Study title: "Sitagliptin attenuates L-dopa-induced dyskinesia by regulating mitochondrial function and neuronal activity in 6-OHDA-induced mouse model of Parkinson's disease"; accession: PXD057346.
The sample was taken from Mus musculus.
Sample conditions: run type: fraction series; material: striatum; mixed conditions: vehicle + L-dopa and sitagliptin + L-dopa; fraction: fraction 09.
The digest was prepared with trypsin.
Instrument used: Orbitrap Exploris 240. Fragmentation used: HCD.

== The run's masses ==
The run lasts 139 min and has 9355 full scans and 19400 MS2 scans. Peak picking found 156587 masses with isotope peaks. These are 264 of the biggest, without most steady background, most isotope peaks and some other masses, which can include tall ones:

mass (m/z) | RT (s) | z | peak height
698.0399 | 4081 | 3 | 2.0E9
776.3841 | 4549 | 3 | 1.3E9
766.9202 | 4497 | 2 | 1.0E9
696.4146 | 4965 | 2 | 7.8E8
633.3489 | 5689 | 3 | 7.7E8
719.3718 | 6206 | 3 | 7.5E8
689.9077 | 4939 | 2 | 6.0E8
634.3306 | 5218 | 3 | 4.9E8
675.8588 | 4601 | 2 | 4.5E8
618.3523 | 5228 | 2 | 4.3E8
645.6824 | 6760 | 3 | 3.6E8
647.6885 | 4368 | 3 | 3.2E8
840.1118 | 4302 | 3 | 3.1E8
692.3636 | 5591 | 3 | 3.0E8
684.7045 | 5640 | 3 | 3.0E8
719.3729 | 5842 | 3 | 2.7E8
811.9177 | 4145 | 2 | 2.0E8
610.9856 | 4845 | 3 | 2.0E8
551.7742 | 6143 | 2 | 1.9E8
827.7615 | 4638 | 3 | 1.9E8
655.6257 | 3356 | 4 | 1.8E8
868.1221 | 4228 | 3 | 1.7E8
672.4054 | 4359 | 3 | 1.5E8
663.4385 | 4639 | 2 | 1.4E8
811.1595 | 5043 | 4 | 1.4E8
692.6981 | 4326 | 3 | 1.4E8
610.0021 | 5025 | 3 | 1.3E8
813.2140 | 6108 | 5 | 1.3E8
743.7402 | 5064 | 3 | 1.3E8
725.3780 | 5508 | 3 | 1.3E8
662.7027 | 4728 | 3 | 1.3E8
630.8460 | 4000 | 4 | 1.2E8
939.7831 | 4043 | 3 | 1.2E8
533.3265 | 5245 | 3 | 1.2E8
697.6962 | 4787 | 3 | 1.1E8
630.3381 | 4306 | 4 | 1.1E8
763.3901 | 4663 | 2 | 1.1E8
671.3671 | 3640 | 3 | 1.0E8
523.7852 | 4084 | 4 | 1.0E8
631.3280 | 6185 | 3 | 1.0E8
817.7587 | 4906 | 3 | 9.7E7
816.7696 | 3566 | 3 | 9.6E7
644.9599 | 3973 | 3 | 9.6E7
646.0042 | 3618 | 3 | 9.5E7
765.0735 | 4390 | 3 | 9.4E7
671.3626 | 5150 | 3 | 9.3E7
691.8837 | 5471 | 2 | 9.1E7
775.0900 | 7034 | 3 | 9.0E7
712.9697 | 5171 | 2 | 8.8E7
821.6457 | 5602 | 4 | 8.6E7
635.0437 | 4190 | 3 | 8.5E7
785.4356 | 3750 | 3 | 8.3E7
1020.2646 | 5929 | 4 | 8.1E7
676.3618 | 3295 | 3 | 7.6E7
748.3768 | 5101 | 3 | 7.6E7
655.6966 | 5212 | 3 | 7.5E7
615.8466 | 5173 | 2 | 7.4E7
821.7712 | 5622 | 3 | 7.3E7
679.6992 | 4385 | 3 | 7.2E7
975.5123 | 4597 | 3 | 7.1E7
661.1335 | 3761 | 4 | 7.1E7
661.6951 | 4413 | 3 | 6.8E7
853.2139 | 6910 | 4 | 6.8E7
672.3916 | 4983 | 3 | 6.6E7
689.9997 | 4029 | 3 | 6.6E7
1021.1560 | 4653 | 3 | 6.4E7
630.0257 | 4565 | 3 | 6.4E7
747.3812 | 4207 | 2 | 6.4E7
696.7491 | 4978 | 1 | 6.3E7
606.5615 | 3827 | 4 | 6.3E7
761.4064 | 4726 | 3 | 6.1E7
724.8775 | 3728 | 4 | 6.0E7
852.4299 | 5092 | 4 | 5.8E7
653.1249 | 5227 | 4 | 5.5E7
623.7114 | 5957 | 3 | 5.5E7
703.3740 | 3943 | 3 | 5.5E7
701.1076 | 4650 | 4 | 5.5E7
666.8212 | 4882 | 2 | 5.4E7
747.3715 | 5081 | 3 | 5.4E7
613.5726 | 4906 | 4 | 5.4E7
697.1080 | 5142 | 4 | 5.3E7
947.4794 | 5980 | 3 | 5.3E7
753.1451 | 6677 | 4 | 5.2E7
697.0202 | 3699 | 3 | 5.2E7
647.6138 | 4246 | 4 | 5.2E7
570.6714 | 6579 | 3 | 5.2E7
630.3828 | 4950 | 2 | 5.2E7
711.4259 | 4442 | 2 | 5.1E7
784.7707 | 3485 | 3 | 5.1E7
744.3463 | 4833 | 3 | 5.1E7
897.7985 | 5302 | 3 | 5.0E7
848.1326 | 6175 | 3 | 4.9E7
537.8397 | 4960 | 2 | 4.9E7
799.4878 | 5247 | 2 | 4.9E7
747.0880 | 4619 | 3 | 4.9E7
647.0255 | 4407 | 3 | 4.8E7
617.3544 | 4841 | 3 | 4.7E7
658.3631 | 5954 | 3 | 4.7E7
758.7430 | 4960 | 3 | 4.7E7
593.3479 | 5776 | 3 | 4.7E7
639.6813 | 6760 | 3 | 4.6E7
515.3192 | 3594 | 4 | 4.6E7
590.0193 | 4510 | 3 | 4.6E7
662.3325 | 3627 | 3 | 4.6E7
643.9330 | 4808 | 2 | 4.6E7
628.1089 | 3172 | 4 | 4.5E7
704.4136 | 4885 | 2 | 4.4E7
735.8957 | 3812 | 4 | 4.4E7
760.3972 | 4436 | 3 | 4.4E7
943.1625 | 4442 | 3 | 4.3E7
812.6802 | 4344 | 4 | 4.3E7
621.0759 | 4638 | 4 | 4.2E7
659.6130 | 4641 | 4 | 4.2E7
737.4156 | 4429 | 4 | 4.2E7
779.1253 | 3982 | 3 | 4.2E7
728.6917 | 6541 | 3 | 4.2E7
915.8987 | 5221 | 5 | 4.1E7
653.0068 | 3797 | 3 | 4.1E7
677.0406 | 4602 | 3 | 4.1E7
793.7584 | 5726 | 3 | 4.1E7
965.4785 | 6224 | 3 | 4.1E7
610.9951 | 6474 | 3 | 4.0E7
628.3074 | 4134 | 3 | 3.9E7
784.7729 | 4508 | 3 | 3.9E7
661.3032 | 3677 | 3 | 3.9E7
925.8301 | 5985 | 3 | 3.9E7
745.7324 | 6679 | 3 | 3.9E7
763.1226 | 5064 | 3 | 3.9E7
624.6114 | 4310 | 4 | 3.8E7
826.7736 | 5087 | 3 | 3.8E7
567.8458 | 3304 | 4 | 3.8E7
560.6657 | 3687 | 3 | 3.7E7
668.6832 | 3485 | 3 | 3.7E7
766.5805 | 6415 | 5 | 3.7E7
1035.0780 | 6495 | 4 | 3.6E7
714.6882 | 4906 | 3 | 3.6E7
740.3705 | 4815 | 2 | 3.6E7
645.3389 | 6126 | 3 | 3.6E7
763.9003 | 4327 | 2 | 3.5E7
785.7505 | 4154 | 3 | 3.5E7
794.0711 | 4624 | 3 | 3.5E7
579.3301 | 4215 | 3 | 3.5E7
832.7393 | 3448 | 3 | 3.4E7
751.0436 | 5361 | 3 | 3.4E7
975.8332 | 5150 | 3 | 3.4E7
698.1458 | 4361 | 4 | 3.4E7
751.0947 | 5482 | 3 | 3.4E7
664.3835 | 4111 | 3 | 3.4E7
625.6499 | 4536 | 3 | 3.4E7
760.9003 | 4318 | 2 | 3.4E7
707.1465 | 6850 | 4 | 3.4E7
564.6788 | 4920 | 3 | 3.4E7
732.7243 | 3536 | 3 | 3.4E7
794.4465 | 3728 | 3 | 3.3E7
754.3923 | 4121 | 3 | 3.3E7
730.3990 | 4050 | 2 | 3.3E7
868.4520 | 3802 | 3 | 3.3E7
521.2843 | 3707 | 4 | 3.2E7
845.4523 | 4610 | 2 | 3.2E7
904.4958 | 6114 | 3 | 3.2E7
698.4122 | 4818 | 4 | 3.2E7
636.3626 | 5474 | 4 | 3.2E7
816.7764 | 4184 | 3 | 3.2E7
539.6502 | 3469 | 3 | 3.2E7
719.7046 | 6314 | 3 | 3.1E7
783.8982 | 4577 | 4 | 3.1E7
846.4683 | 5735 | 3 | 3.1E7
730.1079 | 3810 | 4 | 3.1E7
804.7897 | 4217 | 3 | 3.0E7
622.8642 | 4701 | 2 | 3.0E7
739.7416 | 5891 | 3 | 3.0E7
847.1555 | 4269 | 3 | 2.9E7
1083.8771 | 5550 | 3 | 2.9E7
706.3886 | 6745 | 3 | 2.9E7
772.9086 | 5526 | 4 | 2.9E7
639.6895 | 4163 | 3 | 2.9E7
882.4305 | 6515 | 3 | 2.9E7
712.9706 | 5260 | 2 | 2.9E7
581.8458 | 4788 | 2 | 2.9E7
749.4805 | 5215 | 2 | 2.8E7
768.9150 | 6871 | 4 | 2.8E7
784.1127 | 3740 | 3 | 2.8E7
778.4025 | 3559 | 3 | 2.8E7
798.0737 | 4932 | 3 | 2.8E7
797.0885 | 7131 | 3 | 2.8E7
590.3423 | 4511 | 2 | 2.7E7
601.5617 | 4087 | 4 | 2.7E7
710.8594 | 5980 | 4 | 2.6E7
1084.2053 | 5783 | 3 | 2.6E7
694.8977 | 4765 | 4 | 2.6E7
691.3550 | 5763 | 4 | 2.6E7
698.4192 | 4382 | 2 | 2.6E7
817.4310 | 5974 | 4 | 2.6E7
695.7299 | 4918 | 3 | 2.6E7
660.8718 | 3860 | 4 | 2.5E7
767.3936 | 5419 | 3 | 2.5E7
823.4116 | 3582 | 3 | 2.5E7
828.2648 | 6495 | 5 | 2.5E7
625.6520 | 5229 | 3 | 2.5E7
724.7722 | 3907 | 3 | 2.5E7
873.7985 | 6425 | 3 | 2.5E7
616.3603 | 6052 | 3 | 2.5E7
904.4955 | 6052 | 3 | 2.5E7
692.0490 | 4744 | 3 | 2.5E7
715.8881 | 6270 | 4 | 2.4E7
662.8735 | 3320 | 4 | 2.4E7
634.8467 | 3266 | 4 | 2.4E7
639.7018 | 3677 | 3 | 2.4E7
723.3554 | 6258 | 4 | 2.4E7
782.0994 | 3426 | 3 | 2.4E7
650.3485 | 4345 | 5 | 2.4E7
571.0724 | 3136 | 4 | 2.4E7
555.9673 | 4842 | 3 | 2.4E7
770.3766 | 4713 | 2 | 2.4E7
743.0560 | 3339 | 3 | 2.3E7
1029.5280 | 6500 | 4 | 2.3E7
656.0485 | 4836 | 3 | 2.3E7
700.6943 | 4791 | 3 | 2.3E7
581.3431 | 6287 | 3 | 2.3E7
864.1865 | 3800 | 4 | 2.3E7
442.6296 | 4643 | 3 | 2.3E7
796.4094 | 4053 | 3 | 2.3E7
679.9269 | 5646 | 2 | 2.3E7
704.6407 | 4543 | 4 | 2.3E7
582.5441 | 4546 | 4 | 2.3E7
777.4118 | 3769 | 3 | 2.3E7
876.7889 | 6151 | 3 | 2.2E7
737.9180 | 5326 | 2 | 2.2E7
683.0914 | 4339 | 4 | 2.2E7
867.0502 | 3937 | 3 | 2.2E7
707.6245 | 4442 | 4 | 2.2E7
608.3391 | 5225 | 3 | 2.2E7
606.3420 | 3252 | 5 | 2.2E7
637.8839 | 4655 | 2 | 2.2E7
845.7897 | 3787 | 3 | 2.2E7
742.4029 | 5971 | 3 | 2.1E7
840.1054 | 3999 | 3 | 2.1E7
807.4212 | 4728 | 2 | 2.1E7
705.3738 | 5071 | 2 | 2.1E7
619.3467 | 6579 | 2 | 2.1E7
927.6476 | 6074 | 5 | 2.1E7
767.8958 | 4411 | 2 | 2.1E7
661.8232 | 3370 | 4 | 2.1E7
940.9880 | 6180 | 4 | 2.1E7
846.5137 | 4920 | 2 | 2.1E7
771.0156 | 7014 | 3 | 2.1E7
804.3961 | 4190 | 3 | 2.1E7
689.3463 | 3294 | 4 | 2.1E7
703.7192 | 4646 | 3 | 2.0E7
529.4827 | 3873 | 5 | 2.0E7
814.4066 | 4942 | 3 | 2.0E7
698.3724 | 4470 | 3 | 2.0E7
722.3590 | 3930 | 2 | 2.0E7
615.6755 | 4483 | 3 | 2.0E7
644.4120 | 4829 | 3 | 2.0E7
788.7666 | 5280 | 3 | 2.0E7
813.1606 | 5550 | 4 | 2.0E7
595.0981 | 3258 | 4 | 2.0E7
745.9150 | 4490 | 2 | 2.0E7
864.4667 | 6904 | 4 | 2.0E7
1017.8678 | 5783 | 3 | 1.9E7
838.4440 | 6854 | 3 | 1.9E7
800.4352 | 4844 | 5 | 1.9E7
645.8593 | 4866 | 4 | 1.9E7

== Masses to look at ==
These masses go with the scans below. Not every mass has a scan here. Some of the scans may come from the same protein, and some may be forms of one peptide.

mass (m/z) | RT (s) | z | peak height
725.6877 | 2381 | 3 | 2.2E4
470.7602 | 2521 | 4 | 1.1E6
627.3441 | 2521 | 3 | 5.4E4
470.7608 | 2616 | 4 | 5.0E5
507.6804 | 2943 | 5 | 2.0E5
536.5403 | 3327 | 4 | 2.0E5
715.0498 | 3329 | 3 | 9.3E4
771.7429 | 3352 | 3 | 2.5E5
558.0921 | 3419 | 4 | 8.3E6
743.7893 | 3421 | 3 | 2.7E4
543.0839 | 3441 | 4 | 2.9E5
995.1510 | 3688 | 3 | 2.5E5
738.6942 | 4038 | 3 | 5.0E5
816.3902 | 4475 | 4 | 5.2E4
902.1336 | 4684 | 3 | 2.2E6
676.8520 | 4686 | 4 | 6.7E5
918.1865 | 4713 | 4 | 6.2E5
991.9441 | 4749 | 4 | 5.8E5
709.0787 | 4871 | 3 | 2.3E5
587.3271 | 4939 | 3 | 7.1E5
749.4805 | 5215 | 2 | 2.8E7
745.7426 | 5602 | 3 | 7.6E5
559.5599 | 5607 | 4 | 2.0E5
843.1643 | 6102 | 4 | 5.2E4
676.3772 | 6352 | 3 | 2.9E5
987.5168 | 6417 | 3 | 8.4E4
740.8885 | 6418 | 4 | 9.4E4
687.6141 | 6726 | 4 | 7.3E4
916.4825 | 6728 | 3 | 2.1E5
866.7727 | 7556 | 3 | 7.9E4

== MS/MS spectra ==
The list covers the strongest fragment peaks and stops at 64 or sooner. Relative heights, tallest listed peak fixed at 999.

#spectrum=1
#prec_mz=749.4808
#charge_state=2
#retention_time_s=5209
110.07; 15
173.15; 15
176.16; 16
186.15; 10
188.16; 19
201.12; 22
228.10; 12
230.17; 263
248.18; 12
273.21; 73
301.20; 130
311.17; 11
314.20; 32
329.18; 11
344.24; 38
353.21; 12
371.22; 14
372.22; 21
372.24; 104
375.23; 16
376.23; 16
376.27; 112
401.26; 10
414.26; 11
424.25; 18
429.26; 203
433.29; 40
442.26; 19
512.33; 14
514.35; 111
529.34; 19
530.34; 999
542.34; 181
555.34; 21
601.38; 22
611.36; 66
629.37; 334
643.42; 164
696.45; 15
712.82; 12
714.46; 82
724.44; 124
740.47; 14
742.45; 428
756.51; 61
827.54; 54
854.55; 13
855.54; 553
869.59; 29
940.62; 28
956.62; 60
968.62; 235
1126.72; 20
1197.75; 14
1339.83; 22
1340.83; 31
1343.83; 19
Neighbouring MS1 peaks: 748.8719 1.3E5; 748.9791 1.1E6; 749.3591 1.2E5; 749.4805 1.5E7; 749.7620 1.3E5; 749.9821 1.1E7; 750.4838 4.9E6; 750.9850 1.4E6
What each peak is: 530.34 = y3 | 855.54 = b7 | 742.45 = b6 | 629.37 = b5 | 230.17 = intact tag | 968.62 = b8 | 429.26 = b3 | 542.34 = b4 | 643.42 = y4 | 301.20 = b1 | 724.44 = b6-H2O | 376.27 = y1 | 514.35 = a4 | 372.24 = b2 | 714.46 = a6 | 273.21 = a1 | 611.36 = b5-H2O | 756.51 = y5 | 956.62 = y7 | 827.54 = a7 | 433.29 = y2 | 344.24 = a2 | 314.20 = internal ISL | 869.59 = y6 | 940.62 = a8 | 601.38 = a5 | 201.12 = internal IS | 1126.72 = y9 | 740.47 = prec-H2O++ | 1197.75 = y10 | 512.33 = y3-H2O | 371.22 = internal GISL | 329.18 = internal AGIS | 401.26 = a3
Best candidate: (tmt)-AAGISLLIPGK(tmt)
Certainty: firm, 99%
Source protein: a variant or close relative of Rap1 GTPase-activating protein 1 (Rap1gap, A2ALS5)

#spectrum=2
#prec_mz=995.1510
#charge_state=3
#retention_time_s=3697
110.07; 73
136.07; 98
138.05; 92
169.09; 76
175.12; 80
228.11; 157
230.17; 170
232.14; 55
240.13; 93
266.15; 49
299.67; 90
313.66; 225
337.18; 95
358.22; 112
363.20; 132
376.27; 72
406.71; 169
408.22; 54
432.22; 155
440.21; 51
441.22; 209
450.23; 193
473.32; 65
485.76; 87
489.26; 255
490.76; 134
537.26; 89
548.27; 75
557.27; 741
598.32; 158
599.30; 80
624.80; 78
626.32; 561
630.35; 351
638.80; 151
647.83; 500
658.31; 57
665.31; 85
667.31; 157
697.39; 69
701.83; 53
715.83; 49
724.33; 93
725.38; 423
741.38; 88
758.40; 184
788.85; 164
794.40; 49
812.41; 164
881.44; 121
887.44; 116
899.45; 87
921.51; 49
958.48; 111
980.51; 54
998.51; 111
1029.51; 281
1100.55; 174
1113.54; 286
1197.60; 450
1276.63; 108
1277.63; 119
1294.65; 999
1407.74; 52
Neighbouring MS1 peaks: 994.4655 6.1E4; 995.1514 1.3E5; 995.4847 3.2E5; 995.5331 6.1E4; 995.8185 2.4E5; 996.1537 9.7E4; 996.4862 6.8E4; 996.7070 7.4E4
What each peak is: 1294.65 = y13 | 557.27 = b8++ | 626.32 = b3 | 647.83 = y13++ | 1197.60 = y12 | 725.38 = b4 | 630.35 = y6 | 1113.54 = b8 | 1029.51 = y10 | 489.26 = b2 | 313.66 = b3++ | 441.22 = b6-H2O++ | 450.23 = b6++ | 758.40 = y7 | 1100.55 = y11 | 230.17 = intact tag | 406.71 = b5++ | 812.41 = b5 | 788.85 = b12++ | 598.32 = a3 | 667.31 = b10++ | 638.80 = b9++ | 490.76 = b7-H2O++ | 363.20 = b4++ | 881.44 = b6-H2O | 1277.63 = y13-NH3 | 887.44 = y8 | 358.22 = b1 | 958.48 = y9 | 998.51 = b7 | 1276.63 = y13-H2O | 136.07 = immonium Y | 337.18 = internal PPAA | 240.13 = internal PAA | 724.33 = b11++ | 537.26 = internal PPAAAE | 741.38 = y7-NH3 | 899.45 = b6 | 175.12 = y1 | 599.30 = y12++ | 169.09 = internal PA | 548.27 = b8-H2O++ | 110.07 = immonium H | 697.39 = a4 | 658.31 = b10-H2O++ | 232.14 = y2 | 408.22 = internal PPAAA | 980.51 = b7-H2O | 1407.74 = y14 | 440.21 = internal PAAAE | 715.83 = b11-NH3++ | 794.40 = b5-H2O | 266.15 = internal PPA
Best candidate: (tmt)-QMHVSSVDYGNELPPAAAEQPTSIGR
Certainty: firm, 99%
Source protein: Synaptotagmin-6 (Syt6, Q9R0N8)

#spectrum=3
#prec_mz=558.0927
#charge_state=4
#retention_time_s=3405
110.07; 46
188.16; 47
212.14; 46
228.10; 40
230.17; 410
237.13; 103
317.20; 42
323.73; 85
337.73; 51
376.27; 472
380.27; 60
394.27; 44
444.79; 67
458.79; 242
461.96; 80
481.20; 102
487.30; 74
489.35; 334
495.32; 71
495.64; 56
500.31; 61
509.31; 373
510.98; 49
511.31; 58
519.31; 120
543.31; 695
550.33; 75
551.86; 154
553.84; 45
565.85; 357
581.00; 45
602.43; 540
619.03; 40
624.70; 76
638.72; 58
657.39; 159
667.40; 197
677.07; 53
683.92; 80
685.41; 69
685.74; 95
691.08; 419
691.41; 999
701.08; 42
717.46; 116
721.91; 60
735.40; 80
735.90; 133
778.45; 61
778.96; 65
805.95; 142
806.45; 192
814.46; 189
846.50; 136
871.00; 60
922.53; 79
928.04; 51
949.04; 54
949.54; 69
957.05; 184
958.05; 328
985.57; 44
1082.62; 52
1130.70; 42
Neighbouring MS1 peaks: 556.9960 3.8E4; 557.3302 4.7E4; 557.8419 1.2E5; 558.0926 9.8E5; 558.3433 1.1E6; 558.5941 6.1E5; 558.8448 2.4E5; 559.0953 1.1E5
What each peak is: 543.31 = b10+++ | 602.43 = y3 | 376.27 = y1 | 230.17 = intact tag | 509.31 = b5++ | 565.85 = b6++ | 489.35 = y2 | 458.79 = b4++ | 806.45 = b10-NH3++ iso1 | 814.46 = b10++ | 657.39 = y9++ | 805.95 = b10-NH3++ | 846.50 = y5 | 717.46 = y4 | 461.96 = b8+++ | 683.92 = b8-NH3++ | 550.33 = y7++ | 778.96 = y11++ iso1 | 778.45 = y11++ | 500.31 = b5-H2O++ | 721.91 = y10++ | 871.00 = b11++ | 1082.62 = y7-NH3 | 337.73 = b2++ | 553.84 = prec-NH3++++ | 581.00 = b11+++ | 985.57 = y6-NH3 | 394.27 = b3++ | 1130.70 = b6 | 317.20 = b1
Best candidate: (tmt)-SK(tmt)LETLPREDLIK(tmt)
Certainty: firm, 99%
Source protein: GRIP and coiled-coil domain-containing protein 2 (Gcc2, Q8CHG3)

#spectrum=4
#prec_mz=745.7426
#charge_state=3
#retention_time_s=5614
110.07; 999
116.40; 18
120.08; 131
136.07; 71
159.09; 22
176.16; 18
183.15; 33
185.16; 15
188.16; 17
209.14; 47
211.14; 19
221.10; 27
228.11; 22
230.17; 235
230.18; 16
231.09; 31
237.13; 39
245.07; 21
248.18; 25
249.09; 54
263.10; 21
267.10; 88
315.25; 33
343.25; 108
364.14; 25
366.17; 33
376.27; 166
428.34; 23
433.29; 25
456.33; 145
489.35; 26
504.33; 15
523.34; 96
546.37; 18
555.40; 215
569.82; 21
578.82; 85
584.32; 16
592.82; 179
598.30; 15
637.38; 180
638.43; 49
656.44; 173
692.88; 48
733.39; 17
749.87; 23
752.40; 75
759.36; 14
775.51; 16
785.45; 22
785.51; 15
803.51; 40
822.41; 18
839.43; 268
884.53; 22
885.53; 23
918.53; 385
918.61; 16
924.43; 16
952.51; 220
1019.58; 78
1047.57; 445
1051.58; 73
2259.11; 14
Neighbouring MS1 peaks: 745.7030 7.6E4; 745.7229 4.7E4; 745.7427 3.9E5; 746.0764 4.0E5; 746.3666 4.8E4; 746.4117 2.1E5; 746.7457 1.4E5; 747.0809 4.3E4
What each peak is: 110.07 = immonium H | 1047.57 = b7 | 918.53 = b6 | 839.43 = y5 | 230.17 = intact tag | 952.51 = y6 | 555.40 = b3 | 637.38 = y3 | 592.82 = b8++ | 656.44 = b4 | 376.27 = y1 | 456.33 = b2 | 120.08 = immonium F | 343.25 = b1 | 523.34 = y2 | 267.10 = internal EH | 1019.58 = a7 | 752.40 = y4 | 1051.58 = y7 | 249.09 = internal EH-H2O | 638.43 = b4-H2O | 209.14 = internal HV-CO | 803.51 = b5 | 237.13 = internal HV | 366.17 = internal EHV | 315.25 = a1 | 364.14 = internal TFD | 428.34 = a2 | 245.07 = internal DE | 263.10 = internal FD | 822.41 = y5-NH3 | 775.51 = a5 | 785.51 = b5-H2O
Best candidate: (tmt)-LIVTFDEHVISN(deam)NFK(tmt)
Certainty: firm, 98%
Source protein: Rap1 GTPase-activating protein 1 (Rap1gap, A2ALS5)

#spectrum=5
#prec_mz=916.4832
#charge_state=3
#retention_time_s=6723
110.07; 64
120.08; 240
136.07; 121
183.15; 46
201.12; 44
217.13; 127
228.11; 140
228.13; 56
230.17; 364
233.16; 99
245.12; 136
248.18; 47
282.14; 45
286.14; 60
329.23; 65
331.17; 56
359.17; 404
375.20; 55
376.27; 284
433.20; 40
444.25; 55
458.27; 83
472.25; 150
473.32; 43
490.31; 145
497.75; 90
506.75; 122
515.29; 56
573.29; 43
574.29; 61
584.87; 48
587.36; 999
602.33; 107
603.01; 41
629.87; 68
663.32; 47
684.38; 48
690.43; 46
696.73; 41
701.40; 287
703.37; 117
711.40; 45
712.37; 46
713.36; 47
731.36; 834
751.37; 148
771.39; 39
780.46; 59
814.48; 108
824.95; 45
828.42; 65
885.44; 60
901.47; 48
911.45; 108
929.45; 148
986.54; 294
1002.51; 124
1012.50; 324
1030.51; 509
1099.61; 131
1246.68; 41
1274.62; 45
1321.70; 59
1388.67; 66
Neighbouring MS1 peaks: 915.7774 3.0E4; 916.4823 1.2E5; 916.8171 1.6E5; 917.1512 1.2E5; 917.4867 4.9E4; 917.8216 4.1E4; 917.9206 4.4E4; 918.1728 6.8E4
What each peak is: 587.36 = y3 | 731.36 = b5 | 1030.51 = b8 | 359.17 = internal PFN | 230.17 = intact tag | 1012.50 = b8-H2O | 986.54 = y7 | 701.40 = y4 | 376.27 = y1 | 120.08 = immonium F | 472.25 = internal PFNL | 490.31 = y2 | 245.12 = internal PF | 1099.61 = y8 | 217.13 = internal PF-CO | 1002.51 = a8 | 703.37 = a5 | 814.48 = y5 | 911.45 = b7-H2O | 602.33 = b4 | 458.27 = b2 | 1388.67 = b11 | 329.23 = b1 | 828.42 = b6 | 286.14 = internal IGN(deam) | 228.13 = internal NL | 515.29 = b3 | 375.20 = internal FNL | 684.38 = y4-NH3 | 901.47 = y14-NH3++ | 713.36 = b5-H2O | 1274.62 = b10 | 1246.68 = y9 | 433.20 = internal FIGN(deam)
Best candidate: (tmt)-VEGSEPTTPFNLFIGN(deam)LNPNK(tmt)
Certainty: good, 95%
Source protein: Nucleolin (Ncl, P09405)

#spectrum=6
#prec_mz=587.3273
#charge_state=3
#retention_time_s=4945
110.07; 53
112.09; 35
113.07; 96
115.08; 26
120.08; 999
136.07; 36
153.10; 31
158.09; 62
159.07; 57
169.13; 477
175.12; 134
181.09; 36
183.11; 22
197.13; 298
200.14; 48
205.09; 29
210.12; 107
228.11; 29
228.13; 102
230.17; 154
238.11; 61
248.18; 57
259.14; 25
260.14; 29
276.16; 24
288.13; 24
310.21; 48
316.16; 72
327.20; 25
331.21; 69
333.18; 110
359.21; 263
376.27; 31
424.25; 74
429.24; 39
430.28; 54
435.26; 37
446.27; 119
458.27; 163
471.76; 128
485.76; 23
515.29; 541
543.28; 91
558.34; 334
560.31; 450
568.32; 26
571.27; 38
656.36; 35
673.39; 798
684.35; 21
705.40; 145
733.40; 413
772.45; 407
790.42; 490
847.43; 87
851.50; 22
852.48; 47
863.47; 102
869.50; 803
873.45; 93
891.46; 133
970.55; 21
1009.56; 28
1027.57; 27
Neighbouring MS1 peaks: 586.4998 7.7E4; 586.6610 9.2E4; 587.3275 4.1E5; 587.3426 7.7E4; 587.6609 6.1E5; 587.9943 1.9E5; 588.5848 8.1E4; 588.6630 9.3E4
What each peak is: 120.08 = immonium F | 869.50 = y8 | 673.39 = y6 | 515.29 = b3 | 790.42 = b6 | 169.13 = internal PV-CO | 560.31 = y5 | 733.40 = b5 | 772.45 = y7 | 197.13 = internal PV | 359.21 = b1 | 458.27 = b2 | 230.17 = intact tag | 705.40 = a5 | 175.12 = y1 | 891.46 = b7 | 446.27 = y4 | 333.18 = y3 | 863.47 = a7 | 228.13 = internal IN | 873.45 = b7-H2O | 543.28 = y5-NH3 | 424.25 = internal PVIN | 316.16 = y3-NH3 | 331.21 = a1 | 158.09 = y1-NH3 | 159.07 = internal GT | 430.28 = a2 | 310.21 = internal PVI | 200.14 = internal IN-CO | 852.48 = y8-NH3 | 429.24 = y4-NH3 | 435.26 = y8++ | 656.36 = y6-NH3 | 112.09 = immonium R-NH3 | 205.09 = internal FG | 1009.56 = y10-H2O | 1027.57 = y10 | 568.32 = b4-H2O | 327.20 = internal VIN | 259.14 = y2-NH3 | 276.16 = y2 | 851.50 = y8-H2O | 970.55 = y9
Best candidate: (tmt)-EVGAFGTPVINLGTR
Certainty: firm, 99%
Source protein: Bifunctional UDP-N-acetylglucosamine 2-epimerase/N-acetylmannosamine kinase (Gne, Q91WG8)

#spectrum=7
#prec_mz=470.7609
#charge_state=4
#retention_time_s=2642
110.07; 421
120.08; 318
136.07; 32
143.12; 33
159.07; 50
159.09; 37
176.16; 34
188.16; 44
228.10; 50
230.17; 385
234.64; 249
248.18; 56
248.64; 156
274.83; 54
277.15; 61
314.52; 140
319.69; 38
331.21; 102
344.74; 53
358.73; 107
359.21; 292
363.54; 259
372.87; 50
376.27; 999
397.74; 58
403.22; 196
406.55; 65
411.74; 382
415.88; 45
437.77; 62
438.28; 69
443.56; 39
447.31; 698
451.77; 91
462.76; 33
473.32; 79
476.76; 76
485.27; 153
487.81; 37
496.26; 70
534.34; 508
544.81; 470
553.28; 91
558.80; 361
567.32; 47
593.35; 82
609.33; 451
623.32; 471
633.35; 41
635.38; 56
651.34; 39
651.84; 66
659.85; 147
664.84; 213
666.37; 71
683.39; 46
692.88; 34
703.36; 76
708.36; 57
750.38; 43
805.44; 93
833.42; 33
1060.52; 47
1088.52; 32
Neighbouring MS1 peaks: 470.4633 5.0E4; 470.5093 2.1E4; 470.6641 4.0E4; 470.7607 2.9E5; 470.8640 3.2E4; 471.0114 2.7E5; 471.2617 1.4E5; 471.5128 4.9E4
What each peak is: 376.27 = y1 | 447.31 = y2 | 534.34 = y3 | 623.32 = b8++ | 110.07 = immonium H | 230.17 = intact tag | 411.74 = b5++ | 558.80 = b7++ | 120.08 = immonium F | 359.21 = b1 | 664.84 = b9-H2O++ | 403.22 = b5-NH3++ | 248.64 = b2++ | 485.27 = b6++ | 331.21 = a1 | 805.44 = b5-NH3 | 553.28 = b3 | 476.76 = b6-NH3++ | 666.37 = b4 | 496.26 = b2 | 277.15 = b3++ | 708.36 = b10-H2O++ | 635.38 = y4 | 274.83 = b5+++ | 372.87 = b7+++ | 159.07 = internal SA | 415.88 = b8+++ | 692.88 = y10++
Best candidate: (tmt)-EHGIRFFETSAK(tmt)
Certainty: firm, 99%
Source protein: Ras-related protein Rab-10 (Rab10, P61027)

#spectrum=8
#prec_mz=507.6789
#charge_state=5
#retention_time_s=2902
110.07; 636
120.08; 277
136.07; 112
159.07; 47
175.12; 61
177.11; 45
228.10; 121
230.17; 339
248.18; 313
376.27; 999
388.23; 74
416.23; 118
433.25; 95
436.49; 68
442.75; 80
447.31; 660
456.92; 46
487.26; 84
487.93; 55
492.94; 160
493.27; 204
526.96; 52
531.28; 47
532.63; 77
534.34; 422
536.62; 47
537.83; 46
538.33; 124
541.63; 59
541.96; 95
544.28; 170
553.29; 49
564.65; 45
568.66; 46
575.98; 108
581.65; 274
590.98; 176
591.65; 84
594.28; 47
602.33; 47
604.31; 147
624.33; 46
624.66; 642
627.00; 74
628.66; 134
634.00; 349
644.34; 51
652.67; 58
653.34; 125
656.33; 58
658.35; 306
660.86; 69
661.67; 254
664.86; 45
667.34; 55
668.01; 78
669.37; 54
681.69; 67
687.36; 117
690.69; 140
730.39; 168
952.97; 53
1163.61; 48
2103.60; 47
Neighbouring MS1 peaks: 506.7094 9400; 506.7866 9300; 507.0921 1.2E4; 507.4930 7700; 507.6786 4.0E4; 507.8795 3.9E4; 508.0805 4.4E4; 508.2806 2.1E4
Relative to scan 7, the neutral mass is about 654.34 Da heavier. Recurring here: that scan's y1, y2 and y3. Moved by the same mass, divided by the ion's charge: scan 7's b3++ to 604.31 (b9++ here), b5+++ to 492.94 (b11+++ here), b7+++ to 590.98 (b13+++ here), b8+++ to 634.00 (b14+++ here).
What each peak is: 376.27 = y1 | 447.31 = y2 | 110.07 = immonium H | 534.34 = y3 | 634.00 = b14+++ | 230.17 = intact tag | 120.08 = immonium F | 493.27 = b11+++ iso1 | 590.98 = b13+++ | 544.28 = b3 | 730.39 = b11-NH3++ | 492.94 = b11+++ | 604.31 = b9++ | 416.23 = b2 | 541.96 = b12+++ | 442.75 = b6++ | 388.23 = a2 | 660.86 = b10++ | 159.07 = internal SA
Best candidate: (tmt)-GEQIAREHGIRFFETSAK(tmt)
Certainty: firm, 99%
Source protein: Ras-related protein Rab-10 (Rab10, P61027)

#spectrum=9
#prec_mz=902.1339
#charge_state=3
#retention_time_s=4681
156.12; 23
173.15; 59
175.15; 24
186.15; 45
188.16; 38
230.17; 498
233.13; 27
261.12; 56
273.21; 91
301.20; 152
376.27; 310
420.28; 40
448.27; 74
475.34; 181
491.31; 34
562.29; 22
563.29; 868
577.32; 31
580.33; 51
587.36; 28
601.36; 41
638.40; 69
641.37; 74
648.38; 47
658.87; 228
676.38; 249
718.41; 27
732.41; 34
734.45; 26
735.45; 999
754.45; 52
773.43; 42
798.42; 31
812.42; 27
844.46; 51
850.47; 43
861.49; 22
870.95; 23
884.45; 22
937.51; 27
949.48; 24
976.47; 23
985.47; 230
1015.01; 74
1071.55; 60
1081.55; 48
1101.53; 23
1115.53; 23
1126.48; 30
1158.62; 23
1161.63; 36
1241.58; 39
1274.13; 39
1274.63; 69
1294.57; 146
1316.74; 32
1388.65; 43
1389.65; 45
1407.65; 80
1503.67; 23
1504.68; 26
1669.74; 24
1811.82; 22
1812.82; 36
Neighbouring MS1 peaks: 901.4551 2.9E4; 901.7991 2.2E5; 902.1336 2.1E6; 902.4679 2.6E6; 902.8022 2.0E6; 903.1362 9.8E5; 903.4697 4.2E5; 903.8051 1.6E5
What each peak is: 735.45 = y4 | 563.29 = b3 | 230.17 = intact tag | 376.27 = y1 | 676.38 = b4 | 985.47 = b14++ | 658.87 = b8++ | 475.34 = y2 | 301.20 = b1 | 273.21 = a1 | 448.27 = b2 | 1015.01 = y14++ | 641.37 = internal PAK(tmt)D | 638.40 = y3 | 1071.55 = y15++ | 261.12 = internal PY | 844.46 = b6 | 1081.55 = y8 | 648.38 = a4 | 1389.65 = y10 iso1 | 1388.65 = y10 | 850.47 = y5 | 773.43 = b5 | 601.36 = b7++ | 420.28 = a2 | 1241.58 = y9 | 732.41 = b9++ | 1316.74 = b8 | 233.13 = internal PY-CO | 812.42 = b10++ | 937.51 = y6 | 1504.68 = y11 iso1 | 976.47 = b14-H2O++ | 1115.53 = b16++ | 1503.67 = y11 | 884.45 = b12++
Best candidate: (tmt)-AFDLPAK(tmt)DFC(cam)GSSDPYVK(tmt)
Certainty: firm, 99%
Source protein: Synaptotagmin-6 (Syt6, Q9R0N8)

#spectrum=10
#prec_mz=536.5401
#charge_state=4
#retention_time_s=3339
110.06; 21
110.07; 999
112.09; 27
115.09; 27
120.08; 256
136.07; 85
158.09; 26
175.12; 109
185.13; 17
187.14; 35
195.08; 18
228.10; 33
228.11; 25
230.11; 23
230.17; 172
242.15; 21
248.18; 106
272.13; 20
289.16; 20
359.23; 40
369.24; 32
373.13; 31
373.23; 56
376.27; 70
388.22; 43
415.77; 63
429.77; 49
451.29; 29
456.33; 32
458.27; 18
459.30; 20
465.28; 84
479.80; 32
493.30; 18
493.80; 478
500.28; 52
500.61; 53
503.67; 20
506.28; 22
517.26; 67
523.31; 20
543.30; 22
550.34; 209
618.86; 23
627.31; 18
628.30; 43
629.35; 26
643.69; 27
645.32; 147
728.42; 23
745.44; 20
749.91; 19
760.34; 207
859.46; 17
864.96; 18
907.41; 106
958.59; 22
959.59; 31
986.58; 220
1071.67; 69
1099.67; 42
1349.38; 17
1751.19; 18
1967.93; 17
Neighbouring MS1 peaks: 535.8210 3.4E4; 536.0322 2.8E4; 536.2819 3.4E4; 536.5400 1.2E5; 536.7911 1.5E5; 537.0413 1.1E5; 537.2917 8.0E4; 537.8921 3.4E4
What each peak is: 110.07 = immonium H | 493.80 = b7++ | 120.08 = immonium F | 986.58 = b7 | 550.34 = b8++ | 760.34 = y6 | 230.17 = intact tag | 645.32 = y5 | 175.12 = y1 | 907.41 = y7 | 136.07 = immonium Y | 465.28 = b6++ | 1071.67 = a8 | 517.26 = y4 | 373.23 = b4++ | 500.61 = b11+++ iso1 | 500.28 = b11+++ | 429.77 = b5++ | 388.22 = y3 | 628.30 = y5-NH3 | 1099.67 = b8 | 373.13 = internal DQE | 112.09 = immonium R-NH3 | 629.35 = b3-NH3 | 158.09 = y1-NH3 | 728.42 = b4-NH3 | 618.86 = b9++ | 958.59 = a7 | 242.15 = internal IAG | 745.44 = b4 | 272.13 = y2-NH3 | 289.16 = y2 | 749.91 = b11++ | 627.31 = y5-H2O | 185.13 = internal IA
Best candidate: (tmt)-RPYVIAGLHFDQEVNR
Certainty: firm, 99%
Source protein: Ethanolamine-phosphate cytidylyltransferase (Pcyt2, Q922E4)

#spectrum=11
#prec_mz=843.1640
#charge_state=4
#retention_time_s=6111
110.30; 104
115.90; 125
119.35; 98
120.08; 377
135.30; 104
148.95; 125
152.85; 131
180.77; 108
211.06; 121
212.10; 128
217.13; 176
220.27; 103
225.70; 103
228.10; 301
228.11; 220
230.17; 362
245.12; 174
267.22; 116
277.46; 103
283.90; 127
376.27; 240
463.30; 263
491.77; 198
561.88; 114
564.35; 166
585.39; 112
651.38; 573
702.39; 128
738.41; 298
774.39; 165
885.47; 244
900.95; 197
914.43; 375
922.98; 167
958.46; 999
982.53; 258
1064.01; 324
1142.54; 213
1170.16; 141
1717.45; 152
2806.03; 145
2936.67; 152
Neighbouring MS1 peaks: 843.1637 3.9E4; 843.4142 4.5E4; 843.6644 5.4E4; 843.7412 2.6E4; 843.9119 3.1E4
What each peak is: 958.46 = b12++ | 651.38 = y4 | 120.08 = immonium F | 914.43 = b6 | 230.17 = intact tag | 1064.01 = b14++ | 738.41 = y5 | 463.30 = y2 | 982.53 = y7 | 885.47 = y6 | 376.27 = y1 | 1142.54 = b8 | 491.77 = y7++ | 900.95 = b11++ | 217.13 = internal PF-CO | 245.12 = internal PF | 564.35 = y3 | 774.39 = internal DK(tmt)WD | 212.10 = internal PN
Best candidate: (tmt)-GTYTFDIDK(tmt)WDDPNFNPFSSTSK(tmt)
Certainty: firm, 99%
Source protein: Transforming acidic coiled-coil-containing protein 2 (Tacc2, Q9JJG0)

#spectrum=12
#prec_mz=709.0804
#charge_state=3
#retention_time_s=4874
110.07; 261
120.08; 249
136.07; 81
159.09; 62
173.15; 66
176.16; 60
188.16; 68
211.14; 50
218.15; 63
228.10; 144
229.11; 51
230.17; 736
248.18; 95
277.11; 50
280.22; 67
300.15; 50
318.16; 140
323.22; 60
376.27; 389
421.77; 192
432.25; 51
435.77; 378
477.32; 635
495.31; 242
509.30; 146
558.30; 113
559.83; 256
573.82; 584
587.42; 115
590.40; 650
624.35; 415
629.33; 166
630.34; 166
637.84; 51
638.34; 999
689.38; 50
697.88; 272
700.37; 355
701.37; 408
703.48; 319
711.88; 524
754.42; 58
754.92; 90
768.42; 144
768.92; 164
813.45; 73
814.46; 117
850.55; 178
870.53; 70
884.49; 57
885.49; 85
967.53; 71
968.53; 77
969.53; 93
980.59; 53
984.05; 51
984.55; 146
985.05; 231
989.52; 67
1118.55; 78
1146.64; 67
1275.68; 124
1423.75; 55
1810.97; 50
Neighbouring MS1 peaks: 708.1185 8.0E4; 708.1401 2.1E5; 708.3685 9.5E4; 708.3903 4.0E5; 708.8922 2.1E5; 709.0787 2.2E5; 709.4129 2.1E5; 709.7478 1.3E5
What each peak is: 638.34 = b7++ | 230.17 = intact tag | 590.40 = y3 | 477.32 = y2 | 573.82 = b6++ | 711.88 = b8++ | 376.27 = y1 | 435.77 = b4++ | 703.48 = y4 | 120.08 = immonium F | 850.55 = y5 | 629.33 = b7-H2O++ | 768.92 = b9++ iso1 | 509.30 = b5++ | 768.42 = b9++ | 1275.68 = b7 | 587.42 = b1 | 870.53 = b4 | 1146.64 = b6 | 277.11 = internal EF
Best candidate: (tmt)-K(tmt)GPEFQ(deam)EFLLTK(tmt)
Certainty: firm, 99%
Source protein: Rap1 GTPase-activating protein 1 (Rap1gap, A2ALS5)

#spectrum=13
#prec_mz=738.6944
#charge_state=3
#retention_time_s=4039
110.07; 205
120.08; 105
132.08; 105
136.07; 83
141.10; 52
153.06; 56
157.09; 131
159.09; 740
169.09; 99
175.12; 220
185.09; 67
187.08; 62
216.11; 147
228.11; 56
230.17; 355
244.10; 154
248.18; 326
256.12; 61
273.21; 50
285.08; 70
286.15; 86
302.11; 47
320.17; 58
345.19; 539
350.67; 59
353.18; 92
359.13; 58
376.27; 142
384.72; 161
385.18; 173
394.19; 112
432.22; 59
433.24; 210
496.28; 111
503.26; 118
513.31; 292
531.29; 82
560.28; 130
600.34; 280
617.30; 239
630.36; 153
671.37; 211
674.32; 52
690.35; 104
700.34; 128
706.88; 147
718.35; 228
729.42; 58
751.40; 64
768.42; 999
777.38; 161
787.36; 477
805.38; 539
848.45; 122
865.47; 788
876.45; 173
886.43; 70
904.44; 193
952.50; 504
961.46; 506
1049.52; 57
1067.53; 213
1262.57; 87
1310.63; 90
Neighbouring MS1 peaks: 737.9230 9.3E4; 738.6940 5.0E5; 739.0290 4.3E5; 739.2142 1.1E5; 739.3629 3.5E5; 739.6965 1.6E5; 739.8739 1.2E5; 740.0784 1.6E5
What each peak is: 768.42 = y7 | 865.47 = y8 | 159.09 = immonium W | 345.19 = b1 | 805.38 = b7 | 961.46 = b9 | 952.50 = y9 | 787.36 = b7-H2O | 230.17 = intact tag | 513.31 = y4 | 600.34 = y5 | 617.30 = b5 | 718.35 = b6 | 175.12 = y1 | 1067.53 = y10 | 671.37 = y6 | 433.24 = y8++ | 904.44 = b8 | 876.45 = a8 | 777.38 = a7 | 384.72 = y7++ | 244.10 = internal GW | 216.11 = internal GW-CO | 157.09 = internal VG | 560.28 = b4 | 700.34 = b6-H2O | 848.45 = y8-NH3 | 503.26 = b3 | 496.28 = y4-NH3 | 690.35 = a6 | 169.09 = internal PA | 353.18 = internal SPPA | 1310.63 = y12 | 1262.57 = b11 | 286.15 = y2-NH3 | 886.43 = b8-H2O | 185.09 = internal SP | 751.40 = y7-NH3 | 256.12 = internal PAS | 432.22 = b2 | 359.13 = internal GWD | 1049.52 = y10-H2O | 141.10 = internal PA-CO | 302.11 = internal WD
Best candidate: (tmt)-N(deam)SAGGTSVGWDSPPASPLQR
Certainty: firm, 99%
Source protein: Alpha-1-syntrophin (Snta1, Q61234)

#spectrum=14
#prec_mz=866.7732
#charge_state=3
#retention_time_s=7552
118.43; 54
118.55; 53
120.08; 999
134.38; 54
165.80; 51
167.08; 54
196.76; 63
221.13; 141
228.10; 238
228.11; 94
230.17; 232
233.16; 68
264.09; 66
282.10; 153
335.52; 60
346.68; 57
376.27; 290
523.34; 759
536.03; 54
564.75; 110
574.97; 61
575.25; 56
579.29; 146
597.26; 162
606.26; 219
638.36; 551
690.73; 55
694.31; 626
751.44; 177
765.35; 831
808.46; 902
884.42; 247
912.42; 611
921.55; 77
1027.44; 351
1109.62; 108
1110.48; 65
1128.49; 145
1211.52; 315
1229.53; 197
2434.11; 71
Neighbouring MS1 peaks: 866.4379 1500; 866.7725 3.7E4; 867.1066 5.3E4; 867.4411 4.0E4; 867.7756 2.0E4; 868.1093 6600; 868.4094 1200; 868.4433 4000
What each peak is: 120.08 = immonium F | 808.46 = y5 | 765.35 = b5 | 523.34 = y2 | 694.31 = b4 | 912.42 = b6 | 638.36 = y3 | 1027.44 = b7 | 1211.52 = b9-H2O | 376.27 = y1 | 884.42 = a6 | 230.17 = intact tag | 1229.53 = b9 | 751.44 = y4 | 579.29 = b3 | 1128.49 = b8 | 1109.62 = y8 | 921.55 = y6 | 1110.48 = b8-H2O
Best candidate: (tmt)-FSDDAFN(deam)TTFISTIGIDFK(tmt)
Certainty: firm, 99%
Source protein: Ras-related protein Rab-10 (Rab10, P61027)

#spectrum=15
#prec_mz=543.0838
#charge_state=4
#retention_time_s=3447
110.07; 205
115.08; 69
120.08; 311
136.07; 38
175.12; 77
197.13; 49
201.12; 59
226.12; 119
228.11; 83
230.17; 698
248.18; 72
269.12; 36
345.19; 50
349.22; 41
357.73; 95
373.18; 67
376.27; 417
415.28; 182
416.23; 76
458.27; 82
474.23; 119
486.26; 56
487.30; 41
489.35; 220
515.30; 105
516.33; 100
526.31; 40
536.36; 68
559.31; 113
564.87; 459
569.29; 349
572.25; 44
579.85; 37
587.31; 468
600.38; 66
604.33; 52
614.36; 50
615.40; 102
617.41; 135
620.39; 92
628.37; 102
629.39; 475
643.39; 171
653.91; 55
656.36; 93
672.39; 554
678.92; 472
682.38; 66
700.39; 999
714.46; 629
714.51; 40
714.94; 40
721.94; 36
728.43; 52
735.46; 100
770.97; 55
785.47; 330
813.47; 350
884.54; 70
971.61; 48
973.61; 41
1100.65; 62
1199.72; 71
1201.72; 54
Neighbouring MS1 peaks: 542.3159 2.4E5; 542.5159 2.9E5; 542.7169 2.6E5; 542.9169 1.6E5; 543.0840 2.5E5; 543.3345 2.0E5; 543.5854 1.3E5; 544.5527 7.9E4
What each peak is: nothing assigned
Best candidate: no confident match

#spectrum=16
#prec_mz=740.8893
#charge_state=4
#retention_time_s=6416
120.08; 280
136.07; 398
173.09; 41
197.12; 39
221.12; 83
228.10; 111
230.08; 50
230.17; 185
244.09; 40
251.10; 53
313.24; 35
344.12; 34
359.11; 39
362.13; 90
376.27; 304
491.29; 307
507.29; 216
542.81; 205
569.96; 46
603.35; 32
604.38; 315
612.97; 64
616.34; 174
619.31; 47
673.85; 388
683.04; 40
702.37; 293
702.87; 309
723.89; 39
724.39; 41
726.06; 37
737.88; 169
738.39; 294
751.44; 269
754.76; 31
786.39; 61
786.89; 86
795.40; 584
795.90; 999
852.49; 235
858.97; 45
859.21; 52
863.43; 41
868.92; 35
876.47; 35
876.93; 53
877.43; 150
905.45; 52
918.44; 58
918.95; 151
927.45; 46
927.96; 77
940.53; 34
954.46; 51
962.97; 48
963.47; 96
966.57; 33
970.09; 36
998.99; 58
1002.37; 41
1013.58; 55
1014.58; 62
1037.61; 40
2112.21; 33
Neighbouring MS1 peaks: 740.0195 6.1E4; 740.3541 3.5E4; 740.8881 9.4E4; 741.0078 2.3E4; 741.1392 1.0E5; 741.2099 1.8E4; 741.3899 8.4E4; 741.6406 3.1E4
What each peak is: 795.90 = b13++ iso1 | 795.40 = b13++ | 136.07 = immonium Y | 673.85 = b10++ | 604.38 = y3 | 702.87 = b11++ iso1 | 491.29 = y2 | 376.27 = y1 | 738.39 = b12++ iso1 | 702.37 = b11++ | 120.08 = immonium F | 751.44 = y4 | 852.49 = y5 | 507.29 = b7++ | 542.81 = b8++ | 230.17 = intact tag | 616.34 = b9++ | 737.88 = b12++ | 963.47 = b16++ iso1 | 786.89 = b13-H2O++ iso1 | 927.96 = b15++ iso1 | 1014.58 = b7 iso1 | 786.39 = b13-H2O++ | 918.44 = b15-H2O++ | 1013.58 = b7 | 876.93 = b14++ | 954.46 = b16-NH3++ | 962.97 = b16++ | 927.45 = b15++ | 173.09 = internal TA | 244.09 = internal DGA | 359.11 = internal DGAD
Best candidate: (tmt)-LRSQALDAFDGADYTAAITFLDK(tmt)
Certainty: firm, 99%
Source protein: DnaJ homolog subfamily C member 3 (Dnajc3, Q91YW3)

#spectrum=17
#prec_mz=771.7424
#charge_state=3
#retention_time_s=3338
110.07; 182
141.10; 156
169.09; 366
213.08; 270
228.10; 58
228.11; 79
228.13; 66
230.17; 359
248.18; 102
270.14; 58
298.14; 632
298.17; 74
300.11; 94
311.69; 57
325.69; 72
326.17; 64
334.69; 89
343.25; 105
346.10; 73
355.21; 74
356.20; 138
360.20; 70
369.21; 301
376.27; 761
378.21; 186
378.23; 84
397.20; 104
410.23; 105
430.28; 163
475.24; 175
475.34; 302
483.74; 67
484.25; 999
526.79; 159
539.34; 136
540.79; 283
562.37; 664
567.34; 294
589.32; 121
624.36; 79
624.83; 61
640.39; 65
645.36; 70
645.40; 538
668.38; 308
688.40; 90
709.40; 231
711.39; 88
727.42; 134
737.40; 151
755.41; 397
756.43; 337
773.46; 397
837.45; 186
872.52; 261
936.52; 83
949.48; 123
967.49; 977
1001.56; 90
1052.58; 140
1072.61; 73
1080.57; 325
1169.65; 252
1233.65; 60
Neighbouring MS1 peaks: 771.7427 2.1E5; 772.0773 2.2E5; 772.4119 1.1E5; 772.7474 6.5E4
What each peak is: 484.25 = b7++ | 967.49 = b7 | 376.27 = y1 | 562.37 = y3 | 298.14 = internal PAE | 645.40 = y4-CH4SO | 773.46 = y5-CH4SO | 755.41 = b5 | 169.09 = internal PA | 230.17 = intact tag | 1080.57 = b8 | 668.38 = b4 | 475.34 = y2 | 369.21 = b5-H2O++ | 567.34 = b3 | 540.79 = b8++ | 213.08 = internal PD | 872.52 = y6-CH4SO | 1169.65 = y9-CH4SO | 709.40 = y4 | 378.21 = b5++ | 837.45 = y5 | 110.07 = immonium H | 475.24 = b7-H2O++ | 430.28 = b2 | 141.10 = internal PA-CO | 737.40 = b5-H2O | 1052.58 = a8 | 539.34 = a3 | 727.42 = a5 | 949.48 = b7-H2O | 589.32 = b9++ | 343.25 = b1 | 410.23 = y5-H2O++ | 397.20 = internal DIPA | 300.11 = internal SPD | 1001.56 = y7-CH4SO | 334.69 = b4++ | 936.52 = y6 | 355.21 = y4++ | 1072.61 = y8-CH4SO | 325.69 = b4-H2O++ | 228.13 = internal VQ | 640.39 = a4 | 326.17 = internal PDI | 624.83 = b10++ | 1233.65 = y9
Best candidate: (tmt)-ISHTSPDIPAEVQM(ox)SVK(tmt)
Certainty: firm, 99%
Source protein: Synaptotagmin-6 (Syt6, Q9R0N8)

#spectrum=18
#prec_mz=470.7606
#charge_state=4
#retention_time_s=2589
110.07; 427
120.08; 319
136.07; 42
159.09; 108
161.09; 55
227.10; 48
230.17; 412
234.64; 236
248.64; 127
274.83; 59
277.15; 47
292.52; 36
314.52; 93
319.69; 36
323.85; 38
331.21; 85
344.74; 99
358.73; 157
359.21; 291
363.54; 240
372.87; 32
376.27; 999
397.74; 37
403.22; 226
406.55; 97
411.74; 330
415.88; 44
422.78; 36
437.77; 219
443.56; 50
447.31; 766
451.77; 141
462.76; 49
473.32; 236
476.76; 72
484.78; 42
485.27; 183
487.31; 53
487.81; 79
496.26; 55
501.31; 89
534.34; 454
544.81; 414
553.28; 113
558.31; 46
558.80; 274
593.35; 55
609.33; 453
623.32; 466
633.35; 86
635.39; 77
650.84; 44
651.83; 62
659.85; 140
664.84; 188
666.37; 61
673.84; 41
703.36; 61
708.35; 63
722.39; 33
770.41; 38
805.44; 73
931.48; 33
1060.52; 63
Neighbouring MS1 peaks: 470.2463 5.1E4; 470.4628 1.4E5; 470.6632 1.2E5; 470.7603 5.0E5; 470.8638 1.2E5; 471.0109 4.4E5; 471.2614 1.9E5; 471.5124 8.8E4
Same precursor as scan 7. The peaks in common include scan 7's b7++, b7+++, b8++, b8+++, y1, y2, y3 and y4.
What each peak is: 376.27 = y1 | 447.31 = y2 | 623.32 = b8++ | 534.34 = y3 | 110.07 = immonium H | 230.17 = intact tag | 411.74 = b5++ | 120.08 = immonium F | 359.21 = b1 | 558.80 = b7++ | 403.22 = b5-NH3++ | 664.84 = b9-H2O++ | 485.27 = b6++ | 248.64 = b2++ | 553.28 = b3 | 331.21 = a1 | 635.39 = y4 | 805.44 = b5-NH3 | 476.76 = b6-NH3++ | 708.35 = b10-H2O++ | 666.37 = b4 | 274.83 = b5+++ | 496.26 = b2 | 277.15 = b3++ | 415.88 = b8+++ | 673.84 = b9++ | 323.85 = b6+++ | 372.87 = b7+++
Best candidate: (tmt)-EHGIRFFETSAK(tmt)
Certainty: firm, 99%
Source protein: Ras-related protein Rab-10 (Rab10, P61027)

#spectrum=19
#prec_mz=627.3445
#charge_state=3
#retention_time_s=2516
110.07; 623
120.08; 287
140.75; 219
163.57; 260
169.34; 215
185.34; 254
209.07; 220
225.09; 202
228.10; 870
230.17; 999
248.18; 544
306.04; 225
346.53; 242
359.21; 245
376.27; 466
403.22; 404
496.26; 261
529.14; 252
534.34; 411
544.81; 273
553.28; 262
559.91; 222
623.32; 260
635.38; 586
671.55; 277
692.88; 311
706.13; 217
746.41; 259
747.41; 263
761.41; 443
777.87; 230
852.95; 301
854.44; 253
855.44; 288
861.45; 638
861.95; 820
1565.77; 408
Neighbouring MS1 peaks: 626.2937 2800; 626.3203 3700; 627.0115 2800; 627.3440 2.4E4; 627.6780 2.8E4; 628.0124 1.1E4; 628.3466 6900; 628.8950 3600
Same neutral mass as scan 18, at another charge. Recurring here: scan 18's b1, b2, b3, b8++, y1, y3 and y4.
What each peak is: 230.17 = intact tag | 110.07 = immonium H | 635.38 = y4 | 376.27 = y1 | 761.41 = y11++ | 534.34 = y3 | 403.22 = b5-NH3++ | 692.88 = y10++ | 120.08 = immonium F | 553.28 = b3 | 496.26 = b2 | 623.32 = b8++ | 746.41 = y5-H2O | 359.21 = b1
Best candidate: (tmt)-EHGIRFFETSAK(tmt)
Certainty: firm, 99%
Source protein: Ras-related protein Rab-10 (Rab10, P61027)

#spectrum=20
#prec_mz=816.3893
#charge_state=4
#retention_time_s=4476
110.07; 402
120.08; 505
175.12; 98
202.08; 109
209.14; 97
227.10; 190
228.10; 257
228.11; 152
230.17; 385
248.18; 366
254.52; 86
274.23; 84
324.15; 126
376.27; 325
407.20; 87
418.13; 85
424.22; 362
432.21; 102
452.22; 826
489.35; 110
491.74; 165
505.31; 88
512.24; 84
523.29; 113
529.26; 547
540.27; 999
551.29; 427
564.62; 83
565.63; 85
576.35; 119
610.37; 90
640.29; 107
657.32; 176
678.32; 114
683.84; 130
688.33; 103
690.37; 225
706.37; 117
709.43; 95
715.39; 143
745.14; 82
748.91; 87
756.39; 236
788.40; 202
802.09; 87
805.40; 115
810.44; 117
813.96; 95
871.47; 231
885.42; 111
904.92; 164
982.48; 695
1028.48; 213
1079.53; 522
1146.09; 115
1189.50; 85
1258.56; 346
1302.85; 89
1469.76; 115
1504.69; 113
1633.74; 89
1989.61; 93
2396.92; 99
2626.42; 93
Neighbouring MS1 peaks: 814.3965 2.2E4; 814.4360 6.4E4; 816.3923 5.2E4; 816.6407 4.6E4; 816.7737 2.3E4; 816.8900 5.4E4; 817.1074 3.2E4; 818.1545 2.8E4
What each peak is: 540.27 = y10++ | 982.48 = y9 | 529.26 = y5 | 1079.53 = y10 | 120.08 = immonium F | 110.07 = immonium H | 230.17 = intact tag | 756.39 = y7 | 657.32 = y6 | 491.74 = y9++ | 904.92 = b15++ | 683.84 = b11++ | 324.15 = internal EPP | 678.32 = y12++ | 885.42 = y8 | 640.29 = y6-NH3 | 432.21 = y4 | 175.12 = y1 | 512.24 = y5-NH3
Best candidate: (tmt)-SNLHVPGMDSVPDTEVFEPPEVQPGAER
Certainty: good, 90%
Source protein: MKIAA1400 protein (Pcdh10, Q80TE2)

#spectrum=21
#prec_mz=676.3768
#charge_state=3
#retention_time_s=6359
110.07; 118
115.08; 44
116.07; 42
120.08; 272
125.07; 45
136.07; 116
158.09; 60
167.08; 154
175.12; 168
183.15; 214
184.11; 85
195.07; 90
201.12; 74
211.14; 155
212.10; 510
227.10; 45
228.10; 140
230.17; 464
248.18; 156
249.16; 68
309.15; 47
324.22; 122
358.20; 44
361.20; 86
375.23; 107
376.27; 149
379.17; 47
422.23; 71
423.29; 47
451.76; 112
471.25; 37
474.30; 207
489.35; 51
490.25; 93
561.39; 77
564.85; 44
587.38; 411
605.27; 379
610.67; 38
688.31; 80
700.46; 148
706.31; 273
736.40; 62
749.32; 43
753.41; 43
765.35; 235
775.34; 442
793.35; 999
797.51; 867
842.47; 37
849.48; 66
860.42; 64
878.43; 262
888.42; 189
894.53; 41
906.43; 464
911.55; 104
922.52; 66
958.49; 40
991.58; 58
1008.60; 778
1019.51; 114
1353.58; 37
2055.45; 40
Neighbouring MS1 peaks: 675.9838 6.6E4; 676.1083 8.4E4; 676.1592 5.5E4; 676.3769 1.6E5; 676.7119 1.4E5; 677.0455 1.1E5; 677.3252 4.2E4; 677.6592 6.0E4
What each peak is: 793.35 = b5 | 797.51 = y7 | 1008.60 = y9 | 212.10 = internal PN | 906.43 = b6 | 230.17 = intact tag | 775.34 = b5-H2O | 587.38 = y5 | 605.27 = b3 | 706.31 = b4 | 878.43 = a6 | 765.35 = a5 | 183.15 = internal LP-CO | 474.30 = y4 | 888.42 = b6-H2O | 175.12 = y1 | 211.14 = internal LP | 700.46 = y6 | 324.22 = internal LLP | 1019.51 = b7 | 375.23 = y3 | 911.55 = y8 | 490.25 = b2 | 361.20 = b1 | 184.11 = internal PN-CO | 688.31 = b4-H2O | 201.12 = internal SL | 422.23 = internal LPNP | 158.09 = y1-NH3 | 991.58 = y9-NH3 | 423.29 = internal PIIV | 309.15 = internal PNP | 358.20 = y3-NH3 | 894.53 = y8-NH3
Best candidate: (tmt)-MEDTSLLPNPIIVSIR
Certainty: firm, 99%
Source protein: TBC1 domain family member 8 (Tbc1d8, Q9Z1A9)

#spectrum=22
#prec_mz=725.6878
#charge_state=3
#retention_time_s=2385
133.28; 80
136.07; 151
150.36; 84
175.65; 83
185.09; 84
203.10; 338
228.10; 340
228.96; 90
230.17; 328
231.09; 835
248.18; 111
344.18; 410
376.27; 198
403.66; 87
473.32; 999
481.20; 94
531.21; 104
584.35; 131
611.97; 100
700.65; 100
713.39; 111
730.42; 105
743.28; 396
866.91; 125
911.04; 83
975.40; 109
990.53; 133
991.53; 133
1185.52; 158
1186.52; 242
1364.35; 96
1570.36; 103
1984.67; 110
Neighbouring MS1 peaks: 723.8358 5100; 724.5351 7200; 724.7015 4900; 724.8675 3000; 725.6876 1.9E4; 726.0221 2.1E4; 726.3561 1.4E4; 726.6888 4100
What each peak is: 473.32 = y2 | 231.09 = b2 | 344.18 = b3 | 203.10 = a2 | 230.17 = intact tag | 376.27 = y1 | 1185.52 = b11 | 136.07 = immonium Y | 991.53 = y6 iso1 | 990.53 = y6 | 584.35 = y3-H2O | 866.91 = y13++ | 713.39 = y4-NH3 | 730.42 = y4
Best candidate: TEIVPDRDGSDPYQEPK(tmt)
Certainty: good, 90%
Source protein: Ethanolamine-phosphate cytidylyltransferase (Pcyt2, Q922E4)

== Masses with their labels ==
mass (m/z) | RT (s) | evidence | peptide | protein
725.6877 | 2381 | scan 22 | TEIVPDRDGSDPYQEPK(tmt) | Pcyt2
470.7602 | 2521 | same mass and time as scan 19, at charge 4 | (tmt)-EHGIRFFETSAK(tmt) | Rab10
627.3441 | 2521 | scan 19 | (tmt)-EHGIRFFETSAK(tmt) | Rab10
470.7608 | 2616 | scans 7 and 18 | (tmt)-EHGIRFFETSAK(tmt) | Rab10
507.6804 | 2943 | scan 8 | (tmt)-GEQIAREHGIRFFETSAK(tmt) | Rab10
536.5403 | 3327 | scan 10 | (tmt)-RPYVIAGLHFDQEVNR | Pcyt2
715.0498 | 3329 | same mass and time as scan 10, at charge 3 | (tmt)-RPYVIAGLHFDQEVNR | Pcyt2
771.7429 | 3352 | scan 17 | (tmt)-ISHTSPDIPAEVQM(ox)SVK(tmt) | Syt6
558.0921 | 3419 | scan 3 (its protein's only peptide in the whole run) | (tmt)-SK(tmt)LETLPREDLIK(tmt) | Gcc2 (rests on one peptide)
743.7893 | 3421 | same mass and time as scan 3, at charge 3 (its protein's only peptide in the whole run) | (tmt)-SK(tmt)LETLPREDLIK(tmt) | Gcc2 (rests on one peptide)
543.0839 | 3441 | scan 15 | unknown | -
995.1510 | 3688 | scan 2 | (tmt)-QMHVSSVDYGNELPPAAAEQPTSIGR | Syt6
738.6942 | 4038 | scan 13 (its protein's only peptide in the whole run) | (tmt)-N(deam)SAGGTSVGWDSPPASPLQR | Snta1 (rests on one peptide)
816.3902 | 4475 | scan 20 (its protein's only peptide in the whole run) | (tmt)-SNLHVPGMDSVPDTEVFEPPEVQPGAER | Pcdh10 (rests on one peptide)
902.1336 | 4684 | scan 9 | (tmt)-AFDLPAK(tmt)DFC(cam)GSSDPYVK(tmt) | Syt6
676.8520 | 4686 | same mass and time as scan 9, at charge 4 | (tmt)-AFDLPAK(tmt)DFC(cam)GSSDPYVK(tmt) | Syt6
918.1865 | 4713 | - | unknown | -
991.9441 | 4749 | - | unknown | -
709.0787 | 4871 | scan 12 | (tmt)-K(tmt)GPEFQ(deam)EFLLTK(tmt) | Rap1gap
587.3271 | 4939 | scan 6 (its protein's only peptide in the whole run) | (tmt)-EVGAFGTPVINLGTR | Gne (rests on one peptide)
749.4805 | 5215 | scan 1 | (tmt)-AAGISLLIPGK(tmt) | a variant or close relative of Rap1gap
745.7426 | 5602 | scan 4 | (tmt)-LIVTFDEHVISN(deam)NFK(tmt) | Rap1gap
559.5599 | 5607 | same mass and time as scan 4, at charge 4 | (tmt)-LIVTFDEHVISN(deam)NFK(tmt) | Rap1gap
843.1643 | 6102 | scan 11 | (tmt)-GTYTFDIDK(tmt)WDDPNFNPFSSTSK(tmt) | Tacc2
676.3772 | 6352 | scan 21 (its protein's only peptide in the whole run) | (tmt)-MEDTSLLPNPIIVSIR | Tbc1d8 (rests on one peptide)
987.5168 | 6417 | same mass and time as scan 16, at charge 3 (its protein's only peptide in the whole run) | (tmt)-LRSQALDAFDGADYTAAITFLDK(tmt) | Dnajc3 (rests on one peptide)
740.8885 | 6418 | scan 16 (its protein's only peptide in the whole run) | (tmt)-LRSQALDAFDGADYTAAITFLDK(tmt) | Dnajc3 (rests on one peptide)
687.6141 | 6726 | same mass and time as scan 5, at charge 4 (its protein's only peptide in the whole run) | (tmt)-VEGSEPTTPFNLFIGN(deam)LNPNK(tmt) | Ncl (rests on one peptide)
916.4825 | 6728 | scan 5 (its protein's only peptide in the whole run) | (tmt)-VEGSEPTTPFNLFIGN(deam)LNPNK(tmt) | Ncl (rests on one peptide)
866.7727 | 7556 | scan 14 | (tmt)-FSDDAFN(deam)TTFISTIGIDFK(tmt) | Rab10

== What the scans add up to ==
- Scans 1, 4 and 12: 3 peptides of Rap1 GTPase-activating protein 1 (Rap1gap, A2ALS5) or of its close relatives.
- Scans 2, 9 and 17: 3 peptides of Synaptotagmin-6 (Syt6, Q9R0N8). These scans cover residues 134-150, 182-207 and 254-271 of its 511 residues.
- Scans 7, 8, 14, 18 and 19: 3 peptides of Ras-related protein Rab-10 (Rab10, P61027). These scans cover residues 29-47 and 137-154 of its 200 residues.
- Scans 10 and 22: 2 peptides of Ethanolamine-phosphate cytidylyltransferase (Pcyt2, Q922E4). These scans cover residues 260-275 and 328-344 of its 404 residues.